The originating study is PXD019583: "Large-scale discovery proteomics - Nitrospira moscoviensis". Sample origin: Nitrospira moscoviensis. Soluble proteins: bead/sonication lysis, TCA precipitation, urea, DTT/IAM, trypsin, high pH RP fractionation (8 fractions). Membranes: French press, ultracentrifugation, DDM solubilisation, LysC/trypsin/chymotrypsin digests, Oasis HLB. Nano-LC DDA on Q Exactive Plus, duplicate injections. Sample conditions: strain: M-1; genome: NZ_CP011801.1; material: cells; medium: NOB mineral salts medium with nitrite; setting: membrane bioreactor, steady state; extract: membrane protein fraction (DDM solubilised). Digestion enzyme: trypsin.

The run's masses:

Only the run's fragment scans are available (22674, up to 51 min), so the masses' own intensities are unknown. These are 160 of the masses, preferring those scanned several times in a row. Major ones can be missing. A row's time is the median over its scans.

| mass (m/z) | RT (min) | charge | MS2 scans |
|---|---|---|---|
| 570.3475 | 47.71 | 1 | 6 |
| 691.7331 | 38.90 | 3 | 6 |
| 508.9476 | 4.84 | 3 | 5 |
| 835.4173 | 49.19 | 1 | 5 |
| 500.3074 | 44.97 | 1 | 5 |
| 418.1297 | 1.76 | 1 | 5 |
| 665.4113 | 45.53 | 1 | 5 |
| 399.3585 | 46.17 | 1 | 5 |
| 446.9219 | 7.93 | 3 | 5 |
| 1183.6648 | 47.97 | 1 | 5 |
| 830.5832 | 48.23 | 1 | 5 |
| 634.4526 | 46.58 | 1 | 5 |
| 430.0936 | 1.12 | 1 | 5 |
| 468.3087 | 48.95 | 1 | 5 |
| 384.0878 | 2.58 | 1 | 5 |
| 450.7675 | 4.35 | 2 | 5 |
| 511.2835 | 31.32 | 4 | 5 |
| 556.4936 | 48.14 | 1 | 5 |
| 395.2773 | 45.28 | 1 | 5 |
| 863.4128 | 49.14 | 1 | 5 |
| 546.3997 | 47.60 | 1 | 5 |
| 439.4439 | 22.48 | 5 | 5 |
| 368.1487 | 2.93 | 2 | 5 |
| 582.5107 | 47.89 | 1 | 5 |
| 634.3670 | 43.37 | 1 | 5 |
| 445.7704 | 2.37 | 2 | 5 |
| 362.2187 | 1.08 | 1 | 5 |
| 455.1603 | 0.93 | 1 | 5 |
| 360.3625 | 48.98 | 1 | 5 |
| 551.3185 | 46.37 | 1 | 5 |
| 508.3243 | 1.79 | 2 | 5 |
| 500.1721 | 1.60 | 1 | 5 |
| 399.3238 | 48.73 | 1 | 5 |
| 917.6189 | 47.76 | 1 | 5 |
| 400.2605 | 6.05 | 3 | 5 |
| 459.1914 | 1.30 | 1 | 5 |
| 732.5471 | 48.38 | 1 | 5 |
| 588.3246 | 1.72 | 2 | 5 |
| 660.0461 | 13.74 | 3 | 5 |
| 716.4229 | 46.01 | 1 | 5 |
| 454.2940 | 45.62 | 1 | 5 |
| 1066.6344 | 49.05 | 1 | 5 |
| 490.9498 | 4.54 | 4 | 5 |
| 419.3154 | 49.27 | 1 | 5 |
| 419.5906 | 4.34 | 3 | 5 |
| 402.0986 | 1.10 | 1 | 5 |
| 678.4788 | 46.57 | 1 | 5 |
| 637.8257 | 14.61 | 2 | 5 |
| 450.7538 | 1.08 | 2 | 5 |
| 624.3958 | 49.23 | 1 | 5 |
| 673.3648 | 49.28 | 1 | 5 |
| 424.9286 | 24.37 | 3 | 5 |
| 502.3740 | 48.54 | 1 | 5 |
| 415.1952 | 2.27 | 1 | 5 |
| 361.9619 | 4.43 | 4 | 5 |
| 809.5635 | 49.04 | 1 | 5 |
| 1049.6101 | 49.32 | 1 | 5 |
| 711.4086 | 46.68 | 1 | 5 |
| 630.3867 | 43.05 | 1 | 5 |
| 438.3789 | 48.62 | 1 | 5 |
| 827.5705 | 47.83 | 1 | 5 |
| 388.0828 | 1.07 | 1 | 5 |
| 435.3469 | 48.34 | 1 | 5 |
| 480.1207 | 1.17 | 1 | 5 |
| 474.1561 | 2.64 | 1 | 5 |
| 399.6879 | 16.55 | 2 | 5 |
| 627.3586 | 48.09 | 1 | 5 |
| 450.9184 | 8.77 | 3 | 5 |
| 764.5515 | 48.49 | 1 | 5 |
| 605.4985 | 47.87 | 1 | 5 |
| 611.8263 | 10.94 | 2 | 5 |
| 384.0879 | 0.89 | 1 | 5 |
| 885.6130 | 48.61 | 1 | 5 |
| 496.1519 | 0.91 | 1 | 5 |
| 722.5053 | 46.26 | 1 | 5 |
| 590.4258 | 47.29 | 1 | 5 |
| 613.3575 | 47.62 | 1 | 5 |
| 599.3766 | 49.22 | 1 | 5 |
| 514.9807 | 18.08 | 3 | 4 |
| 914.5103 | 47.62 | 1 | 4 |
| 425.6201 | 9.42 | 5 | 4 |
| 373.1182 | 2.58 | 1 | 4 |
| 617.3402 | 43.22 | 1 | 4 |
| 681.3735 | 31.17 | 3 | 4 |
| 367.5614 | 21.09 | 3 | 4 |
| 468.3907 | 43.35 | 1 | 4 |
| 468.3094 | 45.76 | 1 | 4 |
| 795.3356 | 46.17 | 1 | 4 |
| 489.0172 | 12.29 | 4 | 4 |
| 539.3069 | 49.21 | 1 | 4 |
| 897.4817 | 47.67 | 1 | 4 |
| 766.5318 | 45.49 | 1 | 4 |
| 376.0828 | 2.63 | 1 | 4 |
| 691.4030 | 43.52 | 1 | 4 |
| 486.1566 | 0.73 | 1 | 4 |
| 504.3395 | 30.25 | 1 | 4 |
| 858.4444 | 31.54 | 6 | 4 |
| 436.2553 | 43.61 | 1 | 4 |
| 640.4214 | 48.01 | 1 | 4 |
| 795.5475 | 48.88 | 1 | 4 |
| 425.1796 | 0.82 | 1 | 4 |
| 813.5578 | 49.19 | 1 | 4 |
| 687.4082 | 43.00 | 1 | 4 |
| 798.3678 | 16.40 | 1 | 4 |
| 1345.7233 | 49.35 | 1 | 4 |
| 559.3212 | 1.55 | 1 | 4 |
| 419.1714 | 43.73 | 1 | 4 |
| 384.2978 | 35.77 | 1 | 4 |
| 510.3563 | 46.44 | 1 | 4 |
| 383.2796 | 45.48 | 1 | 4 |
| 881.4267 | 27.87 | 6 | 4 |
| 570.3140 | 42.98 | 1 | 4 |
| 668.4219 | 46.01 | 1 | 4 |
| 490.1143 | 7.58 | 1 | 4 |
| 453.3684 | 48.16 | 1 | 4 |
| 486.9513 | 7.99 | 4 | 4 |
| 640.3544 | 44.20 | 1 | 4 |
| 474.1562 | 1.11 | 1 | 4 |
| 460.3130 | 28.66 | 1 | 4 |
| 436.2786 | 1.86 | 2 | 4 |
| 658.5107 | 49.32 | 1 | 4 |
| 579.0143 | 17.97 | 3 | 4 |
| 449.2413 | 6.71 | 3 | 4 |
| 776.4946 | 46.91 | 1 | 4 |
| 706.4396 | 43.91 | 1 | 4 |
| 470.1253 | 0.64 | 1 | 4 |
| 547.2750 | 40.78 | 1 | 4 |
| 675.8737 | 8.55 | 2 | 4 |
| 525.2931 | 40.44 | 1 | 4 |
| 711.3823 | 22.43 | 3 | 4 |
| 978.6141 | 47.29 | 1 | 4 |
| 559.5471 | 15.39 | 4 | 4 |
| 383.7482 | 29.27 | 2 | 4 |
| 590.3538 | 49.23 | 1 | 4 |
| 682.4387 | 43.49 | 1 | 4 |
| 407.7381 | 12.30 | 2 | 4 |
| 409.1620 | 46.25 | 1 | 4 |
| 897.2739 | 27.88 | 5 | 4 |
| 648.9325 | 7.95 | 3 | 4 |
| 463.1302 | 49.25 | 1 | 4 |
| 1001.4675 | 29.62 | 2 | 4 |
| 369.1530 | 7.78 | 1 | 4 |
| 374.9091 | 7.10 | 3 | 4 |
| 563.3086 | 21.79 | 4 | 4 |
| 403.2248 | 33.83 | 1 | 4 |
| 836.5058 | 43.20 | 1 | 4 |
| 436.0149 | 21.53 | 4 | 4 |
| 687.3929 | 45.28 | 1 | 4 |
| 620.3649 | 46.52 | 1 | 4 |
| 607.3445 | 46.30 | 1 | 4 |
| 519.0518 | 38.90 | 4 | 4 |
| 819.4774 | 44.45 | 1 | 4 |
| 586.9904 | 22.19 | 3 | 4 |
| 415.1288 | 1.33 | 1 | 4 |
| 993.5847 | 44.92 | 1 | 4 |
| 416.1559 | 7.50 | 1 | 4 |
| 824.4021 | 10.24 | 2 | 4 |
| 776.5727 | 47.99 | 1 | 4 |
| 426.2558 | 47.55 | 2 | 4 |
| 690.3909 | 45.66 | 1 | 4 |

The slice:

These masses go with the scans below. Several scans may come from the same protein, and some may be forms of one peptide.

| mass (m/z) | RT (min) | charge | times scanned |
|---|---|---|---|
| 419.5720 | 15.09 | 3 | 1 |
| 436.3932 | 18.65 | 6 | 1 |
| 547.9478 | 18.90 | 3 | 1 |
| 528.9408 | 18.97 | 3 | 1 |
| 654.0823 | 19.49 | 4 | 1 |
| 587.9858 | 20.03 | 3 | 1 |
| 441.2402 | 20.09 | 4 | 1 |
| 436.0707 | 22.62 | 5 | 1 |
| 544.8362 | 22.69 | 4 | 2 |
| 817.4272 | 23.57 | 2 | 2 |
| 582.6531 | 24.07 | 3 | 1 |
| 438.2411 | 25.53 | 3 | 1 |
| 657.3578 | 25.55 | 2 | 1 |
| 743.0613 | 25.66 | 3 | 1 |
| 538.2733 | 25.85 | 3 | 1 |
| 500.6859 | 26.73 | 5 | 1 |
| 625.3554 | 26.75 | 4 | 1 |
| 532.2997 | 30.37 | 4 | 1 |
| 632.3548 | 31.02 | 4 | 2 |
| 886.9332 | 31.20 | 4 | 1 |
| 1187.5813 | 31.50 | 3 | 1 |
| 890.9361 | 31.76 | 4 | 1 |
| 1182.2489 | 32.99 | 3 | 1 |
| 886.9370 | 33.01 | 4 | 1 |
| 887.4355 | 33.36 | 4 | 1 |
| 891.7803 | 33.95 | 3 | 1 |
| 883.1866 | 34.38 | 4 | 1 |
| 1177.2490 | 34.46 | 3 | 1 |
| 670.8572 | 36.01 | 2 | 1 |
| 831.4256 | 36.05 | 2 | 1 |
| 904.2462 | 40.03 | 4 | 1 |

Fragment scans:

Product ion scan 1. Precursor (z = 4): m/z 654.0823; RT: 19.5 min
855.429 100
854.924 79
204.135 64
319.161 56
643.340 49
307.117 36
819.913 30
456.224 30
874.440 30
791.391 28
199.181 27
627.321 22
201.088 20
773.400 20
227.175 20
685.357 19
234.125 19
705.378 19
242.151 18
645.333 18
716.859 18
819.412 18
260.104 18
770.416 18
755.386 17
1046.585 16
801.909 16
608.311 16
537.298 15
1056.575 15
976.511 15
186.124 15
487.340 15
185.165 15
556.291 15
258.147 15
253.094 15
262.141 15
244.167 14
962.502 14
Matched peaks:
y2-H2O 186.124
y2 204.135
y3 319.161
y4 456.224
b9++ 537.298
b11++ 643.340
b12++ 716.859
y7 773.400
b14++ 801.909
y8 874.440
b9-NH3 1056.575
Shortlist:
1. TWSRRSTVVPDM[Oxidation]IGHTFAVHN[Deamidated]GK - 0.90
Protein: Small ribosomal subunit protein uS19 (rpsS, A0A0K2G9L0)

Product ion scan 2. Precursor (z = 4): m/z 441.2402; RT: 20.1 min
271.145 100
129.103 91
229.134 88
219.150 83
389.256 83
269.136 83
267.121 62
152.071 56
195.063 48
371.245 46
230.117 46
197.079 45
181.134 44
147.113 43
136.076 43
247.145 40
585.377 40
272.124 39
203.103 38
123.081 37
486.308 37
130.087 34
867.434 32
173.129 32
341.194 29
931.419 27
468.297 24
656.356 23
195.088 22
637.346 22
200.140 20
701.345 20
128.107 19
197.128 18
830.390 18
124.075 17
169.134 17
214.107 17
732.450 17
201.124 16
Matched peaks:
y1-H2O 129.103
y1-NH3 130.087
y1 147.113
y3 341.194
b3-H2O 371.245
b3 389.256
b4-H2O 468.297
b4 486.308
b5 585.377
y6-CH4SO 637.346
y6 701.345
b6 732.450
y7 830.390
y8-CH4SO 867.434
Shortlist:
1. KFIPVFVTENM[Oxidation]VGHK - 0.99
Protein: Small ribosomal subunit protein uS19 (rpsS, A0A0K2G9L0)

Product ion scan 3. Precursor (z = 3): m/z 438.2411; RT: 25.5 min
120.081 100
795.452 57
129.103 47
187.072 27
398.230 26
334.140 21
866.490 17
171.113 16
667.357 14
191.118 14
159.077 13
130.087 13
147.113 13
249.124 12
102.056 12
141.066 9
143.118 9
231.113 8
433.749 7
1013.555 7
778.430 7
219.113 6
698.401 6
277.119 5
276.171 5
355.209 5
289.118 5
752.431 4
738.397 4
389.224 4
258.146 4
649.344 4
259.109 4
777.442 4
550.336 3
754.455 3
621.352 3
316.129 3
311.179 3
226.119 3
Matched peaks:
imm E 102.056
imm F 120.081
y1-H2O 129.103
y1-NH3 130.087
a2 143.118
y1 147.113
internal GE-CO 159.077
b2 171.113
internal GE 187.072
internal FA-CO 191.118
internal FA 219.113
internal EF-CO 249.124
internal EF-H2O 259.109
y2-H2O 276.171
internal EF 277.119
internal GEF-H2O 316.129
internal GEF 334.140
internal PTR 355.209
y6-H2O++ 389.224
y6++ 398.230
y7++ 433.749
internal PTRFF 649.344
y5 698.401
y6-H2O 777.442
y6-NH3 778.430
y6 795.452
y7 866.490
y8 1013.555
Shortlist:
1. LGEFAPTRFFK - 0.99
Protein: Small ribosomal subunit protein uS19 (rpsS, A0A0K2G9L0)

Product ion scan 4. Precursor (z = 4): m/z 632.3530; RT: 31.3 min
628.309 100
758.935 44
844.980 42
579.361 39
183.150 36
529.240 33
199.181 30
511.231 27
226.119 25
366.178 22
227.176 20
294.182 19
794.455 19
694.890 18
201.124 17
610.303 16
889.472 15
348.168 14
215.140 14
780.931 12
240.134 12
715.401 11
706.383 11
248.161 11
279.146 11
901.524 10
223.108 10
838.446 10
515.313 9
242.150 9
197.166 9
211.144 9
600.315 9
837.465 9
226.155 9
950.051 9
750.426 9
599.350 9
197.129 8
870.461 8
Matched peaks:
internal PI-CO 183.150
internal VP 197.129
internal PI 211.144
internal IT 215.140
y2 248.161
b2 279.146
b3-H2O 348.168
b3 366.178
b4-H2O 511.231
b4 529.240
y10++ 579.361
a5 600.315
b5-H2O 610.303
b5 628.309
y13-NH3++ 750.426
y13++ 758.935
y14++ 794.455
b7 838.446
y15++ 844.980
y16++ 901.524
y17++ 950.051
Shortlist:
1. [Formyl]-IHSYVPITAPFDSRVIARNLTK - 0.40
Protein: Putative Heavy metal efflux system, membrane fusion protein (NITMOv2_2615, A0A0K2GDK0), if the peptide is right

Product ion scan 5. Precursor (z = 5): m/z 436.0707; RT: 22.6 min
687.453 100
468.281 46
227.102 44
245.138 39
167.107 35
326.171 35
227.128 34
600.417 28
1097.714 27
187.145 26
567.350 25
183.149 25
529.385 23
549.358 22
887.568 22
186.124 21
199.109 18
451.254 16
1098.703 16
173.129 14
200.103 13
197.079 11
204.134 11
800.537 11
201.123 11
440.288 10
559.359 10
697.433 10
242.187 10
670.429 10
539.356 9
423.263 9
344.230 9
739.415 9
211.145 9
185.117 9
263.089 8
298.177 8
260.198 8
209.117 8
Matched peaks:
internal LS-CO 173.129
internal LP-CO 183.149
internal GK 186.124
internal PE-CO 199.109
internal AQ 200.103
internal LS 201.123
internal LP 211.145
internal PE 227.102
b2 242.187
y2 260.198
internal PLS 298.177
internal PEV 326.171
y6++ 344.230
a4 440.288
b4-NH3 451.254
b4 468.281
y4 529.385
a5 539.356
y10++ 549.358
b5 567.350
y5 600.417
y6-NH3 670.429
y6 687.453
y13-NH3++ 697.433
y7 800.537
y8 887.568
y10 1097.714
Shortlist:
1. KLPEVAGAQGKPLSISALRLK - 0.99
Protein: Uncharacterized protein (NITMOv2_4475, A0A0K2GIZ3)

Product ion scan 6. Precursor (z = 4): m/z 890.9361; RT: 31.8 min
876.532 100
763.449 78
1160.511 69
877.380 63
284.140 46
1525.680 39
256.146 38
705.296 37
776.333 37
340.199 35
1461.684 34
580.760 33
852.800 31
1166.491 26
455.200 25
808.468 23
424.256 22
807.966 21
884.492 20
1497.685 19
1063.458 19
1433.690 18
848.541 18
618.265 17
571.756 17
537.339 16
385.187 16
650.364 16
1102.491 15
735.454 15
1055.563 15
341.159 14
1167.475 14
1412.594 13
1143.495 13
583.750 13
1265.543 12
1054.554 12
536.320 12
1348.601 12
Matched peaks:
internal PW-CO 256.146
internal PW 284.140
internal PGGK 340.199
y3 341.159
internal PWT 385.187
internal PVGGL 424.256
y4 455.200
internal PGGKPV 536.320
internal PVGGLI 537.339
y10-H2O++ 571.756
y10++ 580.760
b10++ 583.750
y5 618.265
y6 705.296
y7 776.333
y8 877.380
y9 1063.458
b10-CH4SO 1102.491
y10-NH3 1143.495
y10 1160.511
b10 1166.491
b12-CH4SO 1348.601
b12 1412.594
b13-CH4SO 1461.684
a13 1497.685
b13 1525.680
Shortlist:
1. GADNVRM[Oxidation]QYDVM[Oxidation]IPGGKPVGGLIPWTASYNQGH - 0.90
Protein: Uncharacterized protein (NITMOv2_4475, A0A0K2GIZ3)

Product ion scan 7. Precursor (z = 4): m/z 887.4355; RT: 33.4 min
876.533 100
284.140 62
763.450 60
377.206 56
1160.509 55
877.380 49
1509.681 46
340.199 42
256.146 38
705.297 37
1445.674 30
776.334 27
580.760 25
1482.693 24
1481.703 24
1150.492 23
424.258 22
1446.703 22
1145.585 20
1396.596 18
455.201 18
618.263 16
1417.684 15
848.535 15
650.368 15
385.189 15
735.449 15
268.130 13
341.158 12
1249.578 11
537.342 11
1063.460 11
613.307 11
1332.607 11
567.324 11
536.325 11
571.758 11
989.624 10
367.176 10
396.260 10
Matched peaks:
internal PGGK 340.199
y3 341.158
internal PWT-H2O 367.176
internal PWT 385.189
internal PVGGL 424.258
y4 455.201
internal PVGGLI 537.342
y10-H2O++ 571.758
y10++ 580.760
b6 613.307
y5 618.263
y6 705.297
y7 776.334
y8 877.380
y9 1063.460
b10 1150.492
y10 1160.509
b11 1249.578
b12-CH4SO 1332.607
b12 1396.596
b13 1509.681
Shortlist:
1. GADNVRMQYDVM[Oxidation]IPGGKPVGGLIPWTASYNQGH picked at isotope +2 - 0.90
Protein: Uncharacterized protein (NITMOv2_4475, A0A0K2GIZ3)

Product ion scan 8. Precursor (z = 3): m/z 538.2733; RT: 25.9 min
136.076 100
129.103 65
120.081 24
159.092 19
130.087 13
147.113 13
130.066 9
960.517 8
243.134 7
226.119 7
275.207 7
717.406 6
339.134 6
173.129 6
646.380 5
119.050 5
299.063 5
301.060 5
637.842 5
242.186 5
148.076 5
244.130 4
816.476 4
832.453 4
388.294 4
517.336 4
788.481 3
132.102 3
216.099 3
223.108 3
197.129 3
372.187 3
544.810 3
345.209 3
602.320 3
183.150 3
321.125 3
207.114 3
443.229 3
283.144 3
Matched peaks:
imm F 120.081
y1-H2O 129.103
y1-NH3 130.087
imm Y 136.076
y1 147.113
a1 148.076
imm W 159.092
internal LK 242.186
internal EL 243.134
internal DK 244.130
y2 275.207
b2-H2O 321.125
b2 339.134
internal ADKG 372.187
y3 388.294
y4 517.336
y9++ 544.810
y10++ 602.320
y11++ 637.842
y5 646.380
y6 832.453
y8 960.517
Shortlist:
1. [Formyl]-FYADKGAWEELKK - 0.75
Protein: Uncharacterized protein (NITMOv2_4475, A0A0K2GIZ3), if the peptide is right

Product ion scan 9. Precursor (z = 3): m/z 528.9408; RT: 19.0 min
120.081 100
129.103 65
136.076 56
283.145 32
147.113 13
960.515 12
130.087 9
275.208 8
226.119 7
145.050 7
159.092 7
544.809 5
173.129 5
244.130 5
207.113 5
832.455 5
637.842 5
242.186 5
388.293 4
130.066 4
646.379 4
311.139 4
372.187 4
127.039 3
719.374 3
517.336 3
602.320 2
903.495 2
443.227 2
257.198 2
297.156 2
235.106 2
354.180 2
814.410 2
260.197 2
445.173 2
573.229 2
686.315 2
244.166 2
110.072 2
Matched peaks:
imm F 120.081
y1-H2O 129.103
y1-NH3 130.087
imm Y 136.076
y1 147.113
imm W 159.092
internal YA-CO 207.113
internal YA 235.106
internal LK 242.186
internal DK 244.130
y2-H2O 257.198
y2 275.208
a2 283.145
b2 311.139
a3 354.180
internal ADKG 372.187
y3 388.293
internal WEE 445.173
y4 517.336
y9++ 544.809
y10++ 602.320
y11++ 637.842
y5 646.379
y12++ 719.374
y6 832.455
y7 903.495
y8 960.515
Shortlist:
1. FYADKGAWEELKK - 0.99
Protein: Uncharacterized protein (NITMOv2_4475, A0A0K2GIZ3)

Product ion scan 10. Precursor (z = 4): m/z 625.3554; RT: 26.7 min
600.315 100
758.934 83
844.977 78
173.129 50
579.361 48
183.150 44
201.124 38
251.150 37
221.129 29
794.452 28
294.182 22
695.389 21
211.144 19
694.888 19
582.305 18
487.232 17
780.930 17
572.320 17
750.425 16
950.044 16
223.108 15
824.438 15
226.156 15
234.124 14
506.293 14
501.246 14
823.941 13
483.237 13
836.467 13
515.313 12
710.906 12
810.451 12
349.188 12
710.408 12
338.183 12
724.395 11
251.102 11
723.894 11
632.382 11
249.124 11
Matched peaks:
internal PI-CO 183.150
internal PI 211.144
internal SY-CO 223.108
internal SY 251.102
b2 251.150
b3 338.183
b6++ 349.188
b4-H2O 483.237
internal HSYV 487.232
b4 501.246
y13+++ 506.293
a5 572.320
y10++ 579.361
b5-H2O 582.305
b5 600.315
y12++ 710.408
y12++ 13C 710.906
y13-NH3++ 750.425
y13++ 758.934
y14++ 794.452
b7 810.451
y15-NH3++ 836.467
y15++ 844.977
y17++ 950.044
Shortlist:
1. IHSYVPITAPFDSRVIARNLTK - 0.90
Protein: Putative Heavy metal efflux system, membrane fusion protein (NITMOv2_2615, A0A0K2GDK0)

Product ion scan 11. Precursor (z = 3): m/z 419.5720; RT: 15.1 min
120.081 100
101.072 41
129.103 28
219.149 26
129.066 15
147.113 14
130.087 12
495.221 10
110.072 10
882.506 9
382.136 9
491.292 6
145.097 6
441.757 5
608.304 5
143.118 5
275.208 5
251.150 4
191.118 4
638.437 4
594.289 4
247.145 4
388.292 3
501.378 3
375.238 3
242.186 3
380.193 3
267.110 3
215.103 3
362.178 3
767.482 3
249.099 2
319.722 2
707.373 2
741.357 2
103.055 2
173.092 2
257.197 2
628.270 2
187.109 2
Matched peaks:
a2 101.072
imm H 110.072
imm F 120.081
b2 129.066
y1-H2O 129.103
y1-NH3 130.087
y1 147.113
internal VD-CO 187.109
internal VD 215.103
internal FV-CO 219.149
internal LK 242.186
internal FV 247.145
internal EH-H2O 249.099
internal HL 251.150
y2-H2O 257.197
internal EH 267.110
y2 275.208
y5++ 319.722
y6-H2O++ 375.238
internal EHL 380.193
internal DEH 382.136
y3 388.292
y7++ 441.757
y8++ 491.292
internal DEHL 495.221
y4 501.378
y5 638.437
y6 767.482
y7 882.506
Shortlist:
1. GAFVDEHLLKK - 0.99
Protein: Small ribosomal subunit protein uS19 (rpsS, A0A0K2G9L0)

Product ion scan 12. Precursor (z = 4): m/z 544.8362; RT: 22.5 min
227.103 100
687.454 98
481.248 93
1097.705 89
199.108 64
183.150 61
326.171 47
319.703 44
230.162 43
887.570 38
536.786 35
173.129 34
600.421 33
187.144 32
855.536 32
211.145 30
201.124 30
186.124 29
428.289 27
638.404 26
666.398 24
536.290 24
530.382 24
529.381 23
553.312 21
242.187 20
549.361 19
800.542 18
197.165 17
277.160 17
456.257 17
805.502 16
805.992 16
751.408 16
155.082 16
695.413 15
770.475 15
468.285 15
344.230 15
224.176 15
The same neutral mass as scan 5, at another charge and at about the same time. Shared peaks include that scan's y4, y5, y6, y6++, y7, y8, y10 and y10++.
Matched peaks:
b2-H2O 224.176
b2 242.187
b6++ 319.703
internal PEV 326.171
y6++ 344.230
b4 468.285
y4 529.381
y10++ 549.361
y5 600.421
y6 687.454
b7 695.413
y7 800.542
y16++ 805.502
y8 887.570
y10 1097.705
Shortlist:
1. KLPEVAGAQGKPLSISALRLK - 0.99
Protein: Uncharacterized protein (NITMOv2_4475, A0A0K2GIZ3)

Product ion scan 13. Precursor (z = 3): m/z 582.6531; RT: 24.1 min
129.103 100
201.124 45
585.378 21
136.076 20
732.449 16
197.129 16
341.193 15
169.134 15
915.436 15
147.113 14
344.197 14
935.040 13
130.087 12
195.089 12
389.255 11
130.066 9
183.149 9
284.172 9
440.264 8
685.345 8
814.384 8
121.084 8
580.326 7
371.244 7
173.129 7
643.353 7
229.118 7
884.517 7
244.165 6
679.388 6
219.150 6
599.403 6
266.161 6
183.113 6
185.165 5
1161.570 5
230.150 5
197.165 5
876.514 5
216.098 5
Against scan 2, the neutral mass is about 15.99 Da lighter. Shared peaks include that scan's b3, b5, b6, y1 and y3. Moved by the same mass: that scan's y6 to 685.345, y7 to 814.384.
Matched peaks:
y1-H2O 129.103
y1-NH3 130.087
y1 147.113
y2-H2O 266.161
y2 284.172
y3 341.193
internal PVF 344.197
b3-H2O 371.244
b3 389.255
y4 440.264
b5 585.378
y6 685.345
b6 732.449
y7 814.384
y8 915.436
y10 1161.570
Shortlist:
1. KFIPVFVTENMVGHK - 0.99
Protein: Small ribosomal subunit protein uS19 (rpsS, A0A0K2G9L0)

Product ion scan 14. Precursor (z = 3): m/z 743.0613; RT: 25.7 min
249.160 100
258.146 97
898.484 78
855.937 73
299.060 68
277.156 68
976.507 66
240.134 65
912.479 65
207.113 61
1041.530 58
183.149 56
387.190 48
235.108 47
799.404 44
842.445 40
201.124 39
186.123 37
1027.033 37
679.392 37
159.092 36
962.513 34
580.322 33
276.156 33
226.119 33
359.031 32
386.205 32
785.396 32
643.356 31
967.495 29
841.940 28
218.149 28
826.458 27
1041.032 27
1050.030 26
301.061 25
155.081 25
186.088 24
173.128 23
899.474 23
Matched peaks:
a2 249.160
y2-H2O 258.146
y2 276.156
b2 277.156
y3-H2O 386.205
y3-NH3 387.190
b13++ 799.404
b14++ 855.937
b15++ 912.479
b16-H2O++ 967.495
b16++ 976.507
b17++ 1041.032
b17++ 13C 1041.530
Shortlist:
1. LYVAERSYERAQMLLQEK - 0.85
Protein: Putative Heavy metal efflux system, membrane fusion protein (NITMOv2_2615, A0A0K2GDK0)

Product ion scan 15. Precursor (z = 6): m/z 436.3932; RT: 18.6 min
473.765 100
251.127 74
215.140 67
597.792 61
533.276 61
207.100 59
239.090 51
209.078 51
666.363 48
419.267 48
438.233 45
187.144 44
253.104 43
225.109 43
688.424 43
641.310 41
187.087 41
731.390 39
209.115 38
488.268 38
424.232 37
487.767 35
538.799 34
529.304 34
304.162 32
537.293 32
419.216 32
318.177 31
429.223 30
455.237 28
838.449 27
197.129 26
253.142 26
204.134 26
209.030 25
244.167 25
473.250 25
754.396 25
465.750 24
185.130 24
Matched peaks:
y2 204.134
y6+++ 209.115
y3 318.177
b11+++ 429.223
b7++ 438.233
y4 455.237
b8++ 487.767
b8++ 13C 488.268
b9++ 537.293
Shortlist:
1. TWSRRSTVVPDM[Oxidation]IGHTFAVHNGK picked at isotope +1 - 0.85
Protein: Small ribosomal subunit protein uS19 (rpsS, A0A0K2G9L0)

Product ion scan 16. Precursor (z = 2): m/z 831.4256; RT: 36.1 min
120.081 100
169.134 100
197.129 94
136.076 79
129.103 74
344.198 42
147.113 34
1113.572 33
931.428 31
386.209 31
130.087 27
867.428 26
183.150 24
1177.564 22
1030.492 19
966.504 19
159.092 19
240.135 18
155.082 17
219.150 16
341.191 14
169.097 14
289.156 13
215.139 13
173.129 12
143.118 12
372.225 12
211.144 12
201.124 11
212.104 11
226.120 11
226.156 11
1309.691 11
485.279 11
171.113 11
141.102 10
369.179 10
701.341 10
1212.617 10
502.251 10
Relative to scan 2, the neutral mass is about 100.10 Da lighter. The peaks in common include scan 2's y1, y3 and y6. Shifted by that mass: that scan's b3 to 289.156 (b2 here), b4 to 386.209 (b3 here), b5 to 485.279 (b4 here).
Matched peaks:
imm F 120.081
y1-H2O 129.103
y1-NH3 130.087
y1 147.113
b2 289.156
y3 341.191
internal PVF 344.198
b3 386.209
b4 485.279
y6 701.341
y8-CH4SO 867.428
y8 931.428
y9-CH4SO 966.504
y9 1030.492
y10-CH4SO 1113.572
y10 1177.564
y12-CH4SO 1309.691
Shortlist:
1. [Formyl]-FIPVFVTENM[Oxidation]VGHK - 0.85
Protein: Small ribosomal subunit protein uS19 (rpsS, A0A0K2G9L0)

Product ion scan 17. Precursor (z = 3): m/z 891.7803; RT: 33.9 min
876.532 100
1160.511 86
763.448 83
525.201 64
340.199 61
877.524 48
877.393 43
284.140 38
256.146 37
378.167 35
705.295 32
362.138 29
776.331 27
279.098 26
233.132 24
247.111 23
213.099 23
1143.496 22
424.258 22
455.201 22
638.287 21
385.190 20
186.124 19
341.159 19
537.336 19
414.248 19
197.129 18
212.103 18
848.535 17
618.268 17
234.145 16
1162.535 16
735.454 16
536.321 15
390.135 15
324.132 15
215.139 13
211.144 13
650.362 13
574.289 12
Compared with scan 6, this peptide measures about 887.40 Da lighter. The peaks in common include scan 6's y3, y4, y5, y6, y7, y8 and y10. Shifted by that mass: that scan's b10 to 279.098 (b2 here), b12 to 525.201 (b4 here), b13 to 638.287 (b5 here).
Matched peaks:
internal PGG 212.103
y2 213.099
b2 279.098
y3-NH3 324.132
internal PGGK 340.199
y3 341.159
internal DVM[Oxidation] 362.138
b3 378.167
internal PWT 385.190
internal PVGGL 424.258
y4 455.201
b4 525.201
internal PGGKPV 536.321
b5-CH4SO 574.289
y5 618.268
b5 638.287
y6 705.295
y7 776.331
y8 877.393
y10-NH3 1143.496
y10 1160.511
Shortlist:
1. YDVM[Oxidation]IPGGKPVGGLIPWTASYNQGH - 0.99
Protein: Uncharacterized protein (NITMOv2_4475, A0A0K2GIZ3)

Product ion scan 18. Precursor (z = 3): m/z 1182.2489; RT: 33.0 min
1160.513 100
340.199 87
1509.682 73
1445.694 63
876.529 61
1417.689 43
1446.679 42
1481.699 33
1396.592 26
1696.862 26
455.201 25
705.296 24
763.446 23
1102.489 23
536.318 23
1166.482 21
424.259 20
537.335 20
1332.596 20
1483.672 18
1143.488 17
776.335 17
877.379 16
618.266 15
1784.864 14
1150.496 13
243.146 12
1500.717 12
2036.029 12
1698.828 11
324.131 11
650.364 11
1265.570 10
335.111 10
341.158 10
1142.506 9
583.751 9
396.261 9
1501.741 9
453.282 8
Relative to scan 6, the neutral mass is about 15.99 Da lighter. Recurring here: scan 6's b10++, y3, y4, y5, y6, y7, y8 and y10. Moved by the same mass: scan 6's b12 to 1396.592, b13 to 1509.682.
Matched peaks:
internal GGK 243.146
y3-NH3 324.131
internal PGGK 340.199
y3 341.158
internal PVGGL 424.259
y4 455.201
internal PGGKPV 536.318
b10++ 583.751
y5 618.266
y6 705.296
y7 776.335
y8 877.379
b10-CH4SO 1102.489
y10-H2O 1142.506
y10-NH3 1143.488
y10 1160.513
b10 1166.482
b11 1265.570
b12-CH4SO 1332.596
b12 1396.592
b13-CH4SO 1445.694
a13 1481.699
y14-NH3 1483.672
y14 1500.717
b13 1509.682
y16 1696.862
y20 2036.029
Shortlist:
1. GADNVRM[Oxidation]QYDVMIPGGKPVGGLIPWTASYNQGH - 0.85
2. GADNVRMQYDVM[Oxidation]IPGGKPVGGLIPWTASYNQGH - 0.05
The peaks do not settle the modification site.
Protein: Uncharacterized protein (NITMOv2_4475, A0A0K2GIZ3)

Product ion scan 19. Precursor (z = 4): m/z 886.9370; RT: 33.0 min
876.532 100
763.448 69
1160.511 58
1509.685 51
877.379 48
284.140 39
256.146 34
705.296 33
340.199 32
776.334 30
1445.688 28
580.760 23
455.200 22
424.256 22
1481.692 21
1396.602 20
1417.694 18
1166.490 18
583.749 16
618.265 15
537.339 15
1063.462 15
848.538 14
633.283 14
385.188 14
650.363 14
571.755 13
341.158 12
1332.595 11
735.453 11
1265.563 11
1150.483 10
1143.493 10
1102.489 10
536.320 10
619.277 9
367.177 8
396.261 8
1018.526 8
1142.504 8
The same neutral mass as scan 18, at another charge and at about the same time. The peaks in common include scan 18's b13, y3, y4, y5, y6, y7, y8 and y10.
Matched peaks:
internal PW-CO 256.146
internal PW 284.140
internal PGGK 340.199
y3 341.158
internal PWT-H2O 367.177
internal PWT 385.188
internal PVGGL 424.256
y4 455.200
internal PGGKPV 536.320
internal PVGGLI 537.339
y10-H2O++ 571.755
y10++ 580.760
b10++ 583.749
y5 618.265
b11++ 633.283
y6 705.296
y7 776.334
y8 877.379
y20++ 1018.526
y9 1063.462
b10-CH4SO 1102.489
y10-H2O 1142.504
y10-NH3 1143.493
y10 1160.511
b10 1166.490
b11 1265.563
b12-CH4SO 1332.595
b12 1396.602
b13-CH4SO 1445.688
a13 1481.692
b13 1509.685
Shortlist:
1. GADNVRM[Oxidation]QYDVMIPGGKPVGGLIPWTASYNQGH - 0.90
Protein: Uncharacterized protein (NITMOv2_4475, A0A0K2GIZ3)

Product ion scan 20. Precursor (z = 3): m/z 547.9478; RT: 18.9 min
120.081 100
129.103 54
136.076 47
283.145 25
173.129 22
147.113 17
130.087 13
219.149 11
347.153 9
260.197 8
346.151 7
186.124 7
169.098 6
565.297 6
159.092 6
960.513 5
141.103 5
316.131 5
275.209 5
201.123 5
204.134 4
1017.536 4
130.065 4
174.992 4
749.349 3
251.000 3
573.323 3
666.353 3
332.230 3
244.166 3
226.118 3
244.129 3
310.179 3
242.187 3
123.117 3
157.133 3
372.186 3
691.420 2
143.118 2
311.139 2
Matched peaks:
imm F 120.081
y1-H2O 129.103
y1-NH3 130.087
imm Y 136.076
y1 147.113
imm W 159.092
internal KG 186.124
internal DK 244.129
a2 283.145
b2 311.139
internal WE 316.131
y2 332.230
internal ADKG 372.186
y9++ 573.323
y11++ 666.353
y7 960.513
y8 1017.536
Shortlist:
1. FYADKGAWEELK[Carbamidomethyl]K - 0.35
2. FYADKGAWE[Carbamidomethyl]ELKK - 0.15
3. FYADKGAWEE[Carbamidomethyl]LKK - 0.15
4. FYADK[Carbamidomethyl]GAWEELKK - 0.10
The peaks do not settle the modification site.
Protein: Uncharacterized protein (NITMOv2_4475, A0A0K2GIZ3), if the peptide is right

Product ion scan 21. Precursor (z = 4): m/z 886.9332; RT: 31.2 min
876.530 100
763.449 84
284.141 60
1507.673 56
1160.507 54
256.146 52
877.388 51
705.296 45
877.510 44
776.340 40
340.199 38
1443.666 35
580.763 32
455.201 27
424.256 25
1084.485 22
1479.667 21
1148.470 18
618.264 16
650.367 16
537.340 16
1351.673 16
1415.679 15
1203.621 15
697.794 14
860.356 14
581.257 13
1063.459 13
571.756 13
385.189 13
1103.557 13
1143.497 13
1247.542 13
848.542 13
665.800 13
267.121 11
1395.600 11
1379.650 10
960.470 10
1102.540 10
Matched peaks:
internal PGGK 340.199
internal PWT 385.189
internal PVGGL 424.256
y4 455.201
internal PVGGLI 537.340
y10-H2O++ 571.756
y10++ 580.763
y5 618.264
y6 705.296
y7 776.340
y8-NH3 860.356
y8 877.388
y9 1063.459
y10-NH3 1143.497
y10 1160.507
Shortlist:
1. GADNVRMQYDVM[Oxidation]IPGGKPVGGLIPWTASYNQGH - 0.30
2. GADNVRM[Oxidation]QYDVMIPGGKPVGGLIPWTASYNQGH - 0.25
The peaks do not settle the modification site.
Protein: Uncharacterized protein (NITMOv2_4475, A0A0K2GIZ3), if the peptide is right

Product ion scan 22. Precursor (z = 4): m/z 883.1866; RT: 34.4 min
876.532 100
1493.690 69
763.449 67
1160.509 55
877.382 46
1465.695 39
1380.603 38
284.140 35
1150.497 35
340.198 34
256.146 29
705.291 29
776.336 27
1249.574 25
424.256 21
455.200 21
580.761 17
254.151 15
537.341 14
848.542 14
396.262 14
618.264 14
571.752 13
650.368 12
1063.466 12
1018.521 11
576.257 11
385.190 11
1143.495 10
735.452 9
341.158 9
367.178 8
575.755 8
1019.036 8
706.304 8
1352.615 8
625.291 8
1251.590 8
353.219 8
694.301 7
Matched peaks:
internal PVG 254.151
internal PW-CO 256.146
internal PW 284.140
internal PGGK 340.198
y3 341.158
internal PWT-H2O 367.178
internal PWT 385.190
internal PVGGL 424.256
y4 455.200
internal PVGGLI 537.341
y10-H2O++ 571.752
b10++ 575.755
b10++ 13C 576.257
y10++ 580.761
y5 618.264
b11++ 625.291
y6 705.291
y7 776.336
y8 877.382
y20++ 1018.521
y9 1063.466
y10-NH3 1143.495
b10 1150.497
y10 1160.509
b11 1249.574
a12 1352.615
b12 1380.603
a13 1465.695
b13 1493.690
Shortlist:
1. GADNVRMQYDVMIPGGKPVGGLIPWTASYNQGH picked at isotope +1 - 0.90
Protein: Uncharacterized protein (NITMOv2_4475, A0A0K2GIZ3)

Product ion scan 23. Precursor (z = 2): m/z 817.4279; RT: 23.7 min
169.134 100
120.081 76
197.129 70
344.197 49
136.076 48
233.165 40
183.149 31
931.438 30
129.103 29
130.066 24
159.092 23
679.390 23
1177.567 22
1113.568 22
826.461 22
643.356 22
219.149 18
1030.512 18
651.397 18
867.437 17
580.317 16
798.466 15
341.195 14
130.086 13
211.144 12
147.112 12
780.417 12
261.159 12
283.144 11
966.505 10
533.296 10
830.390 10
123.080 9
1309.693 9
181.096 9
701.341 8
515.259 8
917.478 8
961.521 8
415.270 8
Compared with scan 16, the neutral mass is about 28.00 Da lighter. Shared peaks include scan 16's y1, y3, y6, y8, y9 and y10. Moved by the same mass: scan 16's b2 to 261.159.
Matched peaks:
imm F 120.081
y1-H2O 129.103
y1-NH3 130.086
y1 147.112
a2 233.165
b2 261.159
y3 341.195
internal PVF 344.197
y6 701.341
y7 830.390
y8-CH4SO 867.437
y8 931.438
y9-CH4SO 966.505
y9 1030.512
y10-CH4SO 1113.568
y10 1177.567
y12-CH4SO 1309.693
Shortlist:
1. FIPVFVTENM[Oxidation]VGHK - 0.99
Protein: Small ribosomal subunit protein uS19 (rpsS, A0A0K2G9L0)

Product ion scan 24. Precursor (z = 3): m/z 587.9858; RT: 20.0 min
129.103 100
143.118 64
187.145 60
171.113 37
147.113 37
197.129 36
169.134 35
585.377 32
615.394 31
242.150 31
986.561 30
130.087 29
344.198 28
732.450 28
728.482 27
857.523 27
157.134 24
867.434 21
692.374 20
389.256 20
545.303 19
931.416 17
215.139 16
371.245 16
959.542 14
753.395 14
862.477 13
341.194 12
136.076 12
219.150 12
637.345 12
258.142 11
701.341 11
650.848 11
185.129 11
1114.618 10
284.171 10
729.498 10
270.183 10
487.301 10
The same neutral mass as scan 2, at another charge and at about the same time. The peaks in common include scan 2's b3, b5, b6, y1, y3 and y6.
Matched peaks:
y1-H2O 129.103
y1-NH3 130.087
y1 147.113
y2 284.171
y3 341.194
internal PVF 344.198
b3-H2O 371.245
b3 389.256
b5 585.377
y6-CH4SO 637.345
y6 701.341
b6 732.450
y8-CH4SO 867.434
Shortlist:
1. KFIPVFVTENM[Oxidation]VGHK - 0.99
Protein: Small ribosomal subunit protein uS19 (rpsS, A0A0K2G9L0)

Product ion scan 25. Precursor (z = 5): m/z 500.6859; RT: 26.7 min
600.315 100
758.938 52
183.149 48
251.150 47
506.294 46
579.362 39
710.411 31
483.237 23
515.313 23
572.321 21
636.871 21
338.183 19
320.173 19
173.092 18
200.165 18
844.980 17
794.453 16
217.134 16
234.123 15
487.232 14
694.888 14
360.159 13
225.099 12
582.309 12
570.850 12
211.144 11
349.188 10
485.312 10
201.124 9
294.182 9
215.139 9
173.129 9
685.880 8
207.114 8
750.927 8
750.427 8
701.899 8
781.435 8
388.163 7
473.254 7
Matched peaks:
internal TA 173.092
internal PI-CO 183.149
internal PI 211.144
internal IT 215.139
internal HS 225.099
b2 251.150
b3-H2O 320.173
b3 338.183
b6++ 349.188
internal PFD 360.159
internal HSY 388.163
b4-H2O 483.237
internal HSYV 487.232
y13+++ 506.294
y10-NH3++ 570.850
a5 572.321
y10++ 579.362
b5-H2O 582.309
b5 600.315
y11++ 636.871
y12-NH3++ 701.899
y12++ 710.411
y13-NH3++ 750.427
y13-NH3++ 13C 750.927
y13++ 758.938
y14++ 794.453
y15++ 844.980
Shortlist:
1. IHSYVPITAPFDSRVIARNLTK picked at isotope +1 - 0.90
Protein: Putative Heavy metal efflux system, membrane fusion protein (NITMOv2_2615, A0A0K2GDK0)

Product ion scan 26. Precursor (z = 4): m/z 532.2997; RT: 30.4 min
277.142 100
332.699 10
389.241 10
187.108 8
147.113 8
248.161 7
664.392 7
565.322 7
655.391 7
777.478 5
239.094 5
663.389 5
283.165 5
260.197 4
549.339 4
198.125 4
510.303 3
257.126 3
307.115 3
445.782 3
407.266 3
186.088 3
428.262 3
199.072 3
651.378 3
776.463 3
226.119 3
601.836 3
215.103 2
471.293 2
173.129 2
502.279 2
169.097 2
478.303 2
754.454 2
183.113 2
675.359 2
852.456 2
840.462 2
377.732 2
Matched peaks:
y1 147.113
internal NAA 257.126
y2 260.197
b5++ 283.165
b6++ 332.699
b7++ 389.241
y3 407.266
b4 428.262
b8++ 445.782
y4 478.303
b9++ 510.303
y5 549.339
b5 565.322
b12-H2O++ 601.836
y6 663.389
b6 664.392
b13++ 675.359
y7 776.463
b7 777.478
y16-H2O++ 840.462
Shortlist:
1. RGITHVLLEGGSELNAAFLK picked at isotope +1 - 0.99
Protein: Riboflavin biosynthesis protein RibD (ribD, A0A0K2GFG4)

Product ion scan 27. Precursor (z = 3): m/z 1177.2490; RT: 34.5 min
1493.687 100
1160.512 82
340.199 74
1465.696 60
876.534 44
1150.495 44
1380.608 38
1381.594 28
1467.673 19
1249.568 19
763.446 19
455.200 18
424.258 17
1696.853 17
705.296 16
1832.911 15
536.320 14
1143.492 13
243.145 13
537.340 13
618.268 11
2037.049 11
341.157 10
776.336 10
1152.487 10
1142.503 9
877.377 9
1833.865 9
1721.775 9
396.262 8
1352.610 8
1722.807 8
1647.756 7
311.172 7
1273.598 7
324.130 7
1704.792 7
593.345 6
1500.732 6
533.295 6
Matched peaks:
internal GGK 243.145
internal PVGG 311.172
y3-NH3 324.130
internal PGGK 340.199
y3 341.157
internal PVGGL 424.258
y4 455.200
internal PGGKPV 536.320
internal PVGGLI 537.340
y5 618.268
y6 705.296
y7 776.336
y8 877.377
y10-H2O 1142.503
y10-NH3 1143.492
b10 1150.495
y10 1160.512
b11 1249.568
y11 1273.598
a12 1352.610
b12 1380.608
a13 1465.696
b13 1493.687
y14 1500.732
b15 1647.756
y16 1696.853
b16 1704.792
Shortlist:
1. GADNVRMQYDVMIPGGKPVGGLIPWTASYNQGH picked at isotope +1 - 0.99
Protein: Uncharacterized protein (NITMOv2_4475, A0A0K2GIZ3)

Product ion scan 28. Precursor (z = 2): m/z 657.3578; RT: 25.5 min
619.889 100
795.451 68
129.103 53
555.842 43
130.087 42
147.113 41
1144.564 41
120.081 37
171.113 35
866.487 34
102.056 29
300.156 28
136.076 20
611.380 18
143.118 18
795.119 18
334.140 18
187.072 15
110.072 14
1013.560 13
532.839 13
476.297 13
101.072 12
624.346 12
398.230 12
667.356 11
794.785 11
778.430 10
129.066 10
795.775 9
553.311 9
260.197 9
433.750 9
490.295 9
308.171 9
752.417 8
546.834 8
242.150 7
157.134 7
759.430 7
Matched peaks:
imm E 102.056
imm F 120.081
y1-H2O 129.103
y1-NH3 130.087
a2 143.118
y1 147.113
b2 171.113
b3 300.156
internal GEF 334.140
y6++ 398.230
y7++ 433.750
y6-NH3 778.430
y6 795.451
y7 866.487
y8 1013.560
Shortlist:
1. LGEFAPTRFFK picked at isotope +1 - 0.99
Protein: Small ribosomal subunit protein uS19 (rpsS, A0A0K2G9L0)

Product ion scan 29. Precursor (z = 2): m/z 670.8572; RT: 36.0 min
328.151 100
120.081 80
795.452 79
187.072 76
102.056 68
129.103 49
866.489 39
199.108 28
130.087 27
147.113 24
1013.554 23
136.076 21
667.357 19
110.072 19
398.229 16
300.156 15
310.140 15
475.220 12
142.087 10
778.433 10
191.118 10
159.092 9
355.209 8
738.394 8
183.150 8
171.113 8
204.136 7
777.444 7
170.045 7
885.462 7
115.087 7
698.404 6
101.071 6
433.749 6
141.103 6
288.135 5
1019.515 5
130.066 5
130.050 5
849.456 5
Compared with scan 3, the neutral mass is about 28.00 Da heavier. Shared peaks include that scan's y1, y5, y6, y6++, y7, y7++ and y8. Moved by the same mass: scan 3's b2 to 199.108.
Matched peaks:
imm E 102.056
imm F 120.081
y1-H2O 129.103
y1-NH3 130.087
b1 142.087
y1 147.113
a2 171.113
internal GE 187.072
b2 199.108
a3 300.156
b3-H2O 310.140
b3 328.151
internal PTR 355.209
y6++ 398.229
y7++ 433.749
b4 475.220
y5 698.404
y6-H2O 777.444
y6-NH3 778.433
y6 795.452
y7-NH3 849.456
y7 866.489
y8 1013.554
Shortlist:
1. [Formyl]-LGEFAPTRFFK - 0.90
Protein: Small ribosomal subunit protein uS19 (rpsS, A0A0K2G9L0)

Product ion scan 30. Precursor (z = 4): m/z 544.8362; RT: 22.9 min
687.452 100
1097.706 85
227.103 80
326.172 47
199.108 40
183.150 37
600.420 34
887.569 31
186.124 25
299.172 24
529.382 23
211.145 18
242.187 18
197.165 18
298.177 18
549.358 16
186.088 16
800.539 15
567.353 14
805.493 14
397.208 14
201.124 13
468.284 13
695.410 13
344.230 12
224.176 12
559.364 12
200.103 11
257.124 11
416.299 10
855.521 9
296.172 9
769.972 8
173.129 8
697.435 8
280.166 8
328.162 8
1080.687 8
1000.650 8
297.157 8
Same precursor as scan 12 and at about the same time. Recurring here: scan 12's y5, y6, y6++, y7, y8, y10, y10++ and y16++.
Matched peaks:
internal LS-CO 173.129
internal LP-CO 183.150
internal QG 186.088
internal GK 186.124
internal PE-CO 199.108
internal AQ 200.103
internal LS 201.124
internal LP 211.145
b2-H2O 224.176
internal PE 227.103
b2 242.187
internal GAQ 257.124
internal PLS-H2O 280.166
internal PLS 298.177
internal VAGA 299.172
internal PEV 326.172
internal AGAQ 328.162
y6++ 344.230
internal PEVA 397.208
y3 416.299
b4 468.284
y4 529.382
y10++ 549.358
b5 567.353
y5 600.420
y6 687.452
b7 695.410
y13-NH3++ 697.435
y15++ 769.972
y7 800.539
y16++ 805.493
y8 887.569
y9 1000.650
y10-NH3 1080.687
y10 1097.706
Shortlist:
1. KLPEVAGAQGKPLSISALRLK - 0.99
Protein: Uncharacterized protein (NITMOv2_4475, A0A0K2GIZ3)

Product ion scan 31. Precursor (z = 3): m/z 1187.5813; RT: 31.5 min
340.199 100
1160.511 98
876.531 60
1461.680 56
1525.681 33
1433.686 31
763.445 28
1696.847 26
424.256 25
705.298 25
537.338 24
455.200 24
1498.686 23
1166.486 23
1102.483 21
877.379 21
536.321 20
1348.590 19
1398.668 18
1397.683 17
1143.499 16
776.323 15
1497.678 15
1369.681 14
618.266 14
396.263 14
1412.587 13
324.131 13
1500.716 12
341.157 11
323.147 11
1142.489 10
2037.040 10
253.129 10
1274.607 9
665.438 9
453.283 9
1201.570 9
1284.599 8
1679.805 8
The same neutral mass as scan 6, in a different charge state and at about the same time. The peaks in common include that scan's b13, y3, y4, y5, y6, y7, y8 and y10.
Matched peaks:
y3-H2O 323.147
y3-NH3 324.131
internal PGGK 340.199
y3 341.157
internal PVGGL 424.256
y4 455.200
internal PGGKPV 536.321
internal PVGGLI 537.338
y5 618.266
y6 705.298
y7 776.323
y8 877.379
y10-H2O 1142.489
y10-NH3 1143.499
y10 1160.511
b10 1166.486
b12-CH4SO 1348.590
b12 1412.587
b13-CH4SO 1461.680
a13 1497.678
a13 13C 1498.686
y14 1500.716
b13 1525.681
y16-NH3 1679.805
y16 1696.847
Shortlist:
1. GADNVRM[Oxidation]QYDVM[Oxidation]IPGGKPVGGLIPWTASYNQGH - 0.90
Protein: Uncharacterized protein (NITMOv2_4475, A0A0K2GIZ3)

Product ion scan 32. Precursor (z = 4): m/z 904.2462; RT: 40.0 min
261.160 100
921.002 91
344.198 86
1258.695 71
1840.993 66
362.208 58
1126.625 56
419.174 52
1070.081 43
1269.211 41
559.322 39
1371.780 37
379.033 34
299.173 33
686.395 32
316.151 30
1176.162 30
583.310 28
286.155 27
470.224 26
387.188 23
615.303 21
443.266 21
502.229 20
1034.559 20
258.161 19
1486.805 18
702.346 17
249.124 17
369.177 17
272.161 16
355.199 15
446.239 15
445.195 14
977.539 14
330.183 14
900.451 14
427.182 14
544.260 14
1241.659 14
Matched peaks:
internal FT 249.124
internal VW-CO 258.161
b2 261.160
internal TVA 272.161
internal VW 286.155
internal IAN 299.173
internal DLS 316.151
b3-H2O 344.198
internal PEK 355.199
b3 362.208
internal TVAD 387.188
b4-H2O 443.266
internal DLSE 445.195
y5 446.239
internal PEKD 470.224
internal SEVW 502.229
y6 559.322
internal PEKDI 583.310
y13++ 686.395
y17++ 921.002
y18++ 977.539
y19++ 1034.559
y20++ 1070.081
y21++ 1126.625
y22++ 1176.162
y12-NH3 1241.659
y12 1258.695
y23++ 1269.211
y13 1371.780
y14 1486.805
y17 1840.993
Shortlist:
1. LFTVADLSEVWVIANIPEKDIPFIRADIGGANK picked at isotope +2 - 0.90
Protein: Putative Heavy metal efflux system, membrane fusion protein (NITMOv2_2615, A0A0K2GDK0)

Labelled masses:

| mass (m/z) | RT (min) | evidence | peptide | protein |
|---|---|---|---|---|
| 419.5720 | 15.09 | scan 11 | GAFVDEHLLKK | rpsS |
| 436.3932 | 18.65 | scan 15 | TWSRRSTVVPDM[Oxidation]IGHTFAVHNGK picked at isotope +1 | rpsS |
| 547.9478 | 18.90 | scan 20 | FYADKGAWEELK[Carbamidomethyl]K (only a guess) | Uncharacterized protein (A0A0K2GIZ3), if the peptide is right |
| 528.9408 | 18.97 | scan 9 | FYADKGAWEELKK | Uncharacterized protein (A0A0K2GIZ3) |
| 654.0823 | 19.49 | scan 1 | TWSRRSTVVPDM[Oxidation]IGHTFAVHN[Deamidated]GK | rpsS |
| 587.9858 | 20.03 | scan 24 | KFIPVFVTENM[Oxidation]VGHK | rpsS |
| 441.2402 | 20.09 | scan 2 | KFIPVFVTENM[Oxidation]VGHK | rpsS |
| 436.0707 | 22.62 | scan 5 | KLPEVAGAQGKPLSISALRLK | Uncharacterized protein (A0A0K2GIZ3) |
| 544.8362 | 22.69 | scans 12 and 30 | KLPEVAGAQGKPLSISALRLK | Uncharacterized protein (A0A0K2GIZ3) |
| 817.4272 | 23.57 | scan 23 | FIPVFVTENM[Oxidation]VGHK | rpsS |
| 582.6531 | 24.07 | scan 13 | KFIPVFVTENMVGHK | rpsS |
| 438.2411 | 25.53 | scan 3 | LGEFAPTRFFK | rpsS |
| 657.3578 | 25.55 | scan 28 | LGEFAPTRFFK picked at isotope +1 | rpsS |
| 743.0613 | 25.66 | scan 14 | LYVAERSYERAQMLLQEK | Putative Heavy metal efflux system, membrane fusion protein (A0A0K2GDK0) |
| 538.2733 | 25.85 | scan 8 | [Formyl]-FYADKGAWEELKK (uncertain) | Uncharacterized protein (A0A0K2GIZ3), if the peptide is right |
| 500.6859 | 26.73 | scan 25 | IHSYVPITAPFDSRVIARNLTK picked at isotope +1 | Putative Heavy metal efflux system, membrane fusion protein (A0A0K2GDK0) |
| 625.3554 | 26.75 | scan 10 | IHSYVPITAPFDSRVIARNLTK | Putative Heavy metal efflux system, membrane fusion protein (A0A0K2GDK0) |
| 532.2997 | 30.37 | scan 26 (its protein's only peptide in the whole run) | RGITHVLLEGGSELNAAFLK picked at isotope +1 | ribD (rests on one peptide) |
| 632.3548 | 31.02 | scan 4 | [Formyl]-IHSYVPITAPFDSRVIARNLTK (only a guess) | Putative Heavy metal efflux system, membrane fusion protein (A0A0K2GDK0), if the peptide is right |
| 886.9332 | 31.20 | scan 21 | GADNVRMQYDVM[Oxidation]IPGGKPVGGLIPWTASYNQGH (only a guess) | Uncharacterized protein (A0A0K2GIZ3), if the peptide is right |
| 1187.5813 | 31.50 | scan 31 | GADNVRM[Oxidation]QYDVM[Oxidation]IPGGKPVGGLIPWTASYNQGH | Uncharacterized protein (A0A0K2GIZ3) |
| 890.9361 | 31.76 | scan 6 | GADNVRM[Oxidation]QYDVM[Oxidation]IPGGKPVGGLIPWTASYNQGH | Uncharacterized protein (A0A0K2GIZ3) |
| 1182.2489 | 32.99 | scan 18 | GADNVRM[Oxidation]QYDVMIPGGKPVGGLIPWTASYNQGH (site uncertain) | Uncharacterized protein (A0A0K2GIZ3) |
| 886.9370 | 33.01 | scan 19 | GADNVRM[Oxidation]QYDVMIPGGKPVGGLIPWTASYNQGH | Uncharacterized protein (A0A0K2GIZ3) |
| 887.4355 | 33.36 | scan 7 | GADNVRMQYDVM[Oxidation]IPGGKPVGGLIPWTASYNQGH picked at isotope +2 | Uncharacterized protein (A0A0K2GIZ3) |
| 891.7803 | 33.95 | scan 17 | YDVM[Oxidation]IPGGKPVGGLIPWTASYNQGH | Uncharacterized protein (A0A0K2GIZ3) |
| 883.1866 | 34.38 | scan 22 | GADNVRMQYDVMIPGGKPVGGLIPWTASYNQGH picked at isotope +1 | Uncharacterized protein (A0A0K2GIZ3) |
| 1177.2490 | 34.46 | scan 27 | GADNVRMQYDVMIPGGKPVGGLIPWTASYNQGH picked at isotope +1 | Uncharacterized protein (A0A0K2GIZ3) |
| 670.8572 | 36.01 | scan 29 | [Formyl]-LGEFAPTRFFK | rpsS |
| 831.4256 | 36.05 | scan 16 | [Formyl]-FIPVFVTENM[Oxidation]VGHK | rpsS |
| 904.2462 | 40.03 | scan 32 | LFTVADLSEVWVIANIPEKDIPFIRADIGGANK picked at isotope +2 | Putative Heavy metal efflux system, membrane fusion protein (A0A0K2GDK0) |

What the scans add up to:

- Scans 1, 2, 3, 11, 13, 15, 16, 23, 24, 28 and 29: 5 peptides of Small ribosomal subunit protein uS19 (rpsS, A0A0K2G9L0). These scans cover residues 8-18 and 33-81 of its 95 residues.
- Scans 5, 6, 7, 9, 12, 17, 18, 19, 22, 27, 30 and 31: 4 peptides of Uncharacterized protein (NITMOv2_4475, A0A0K2GIZ3). These scans cover residues 87-99, 141-161 and 186-218 of its 218 residues. Scans 8, 20 and 21 may belong here too.
- Scans 10, 14, 25 and 32: 3 peptides of Putative Heavy metal efflux system, membrane fusion protein (NITMOv2_2615, A0A0K2GDK0). These scans cover residues 177-194, 241-262 and 272-304 of its 442 residues. Scan 4 may belong here too.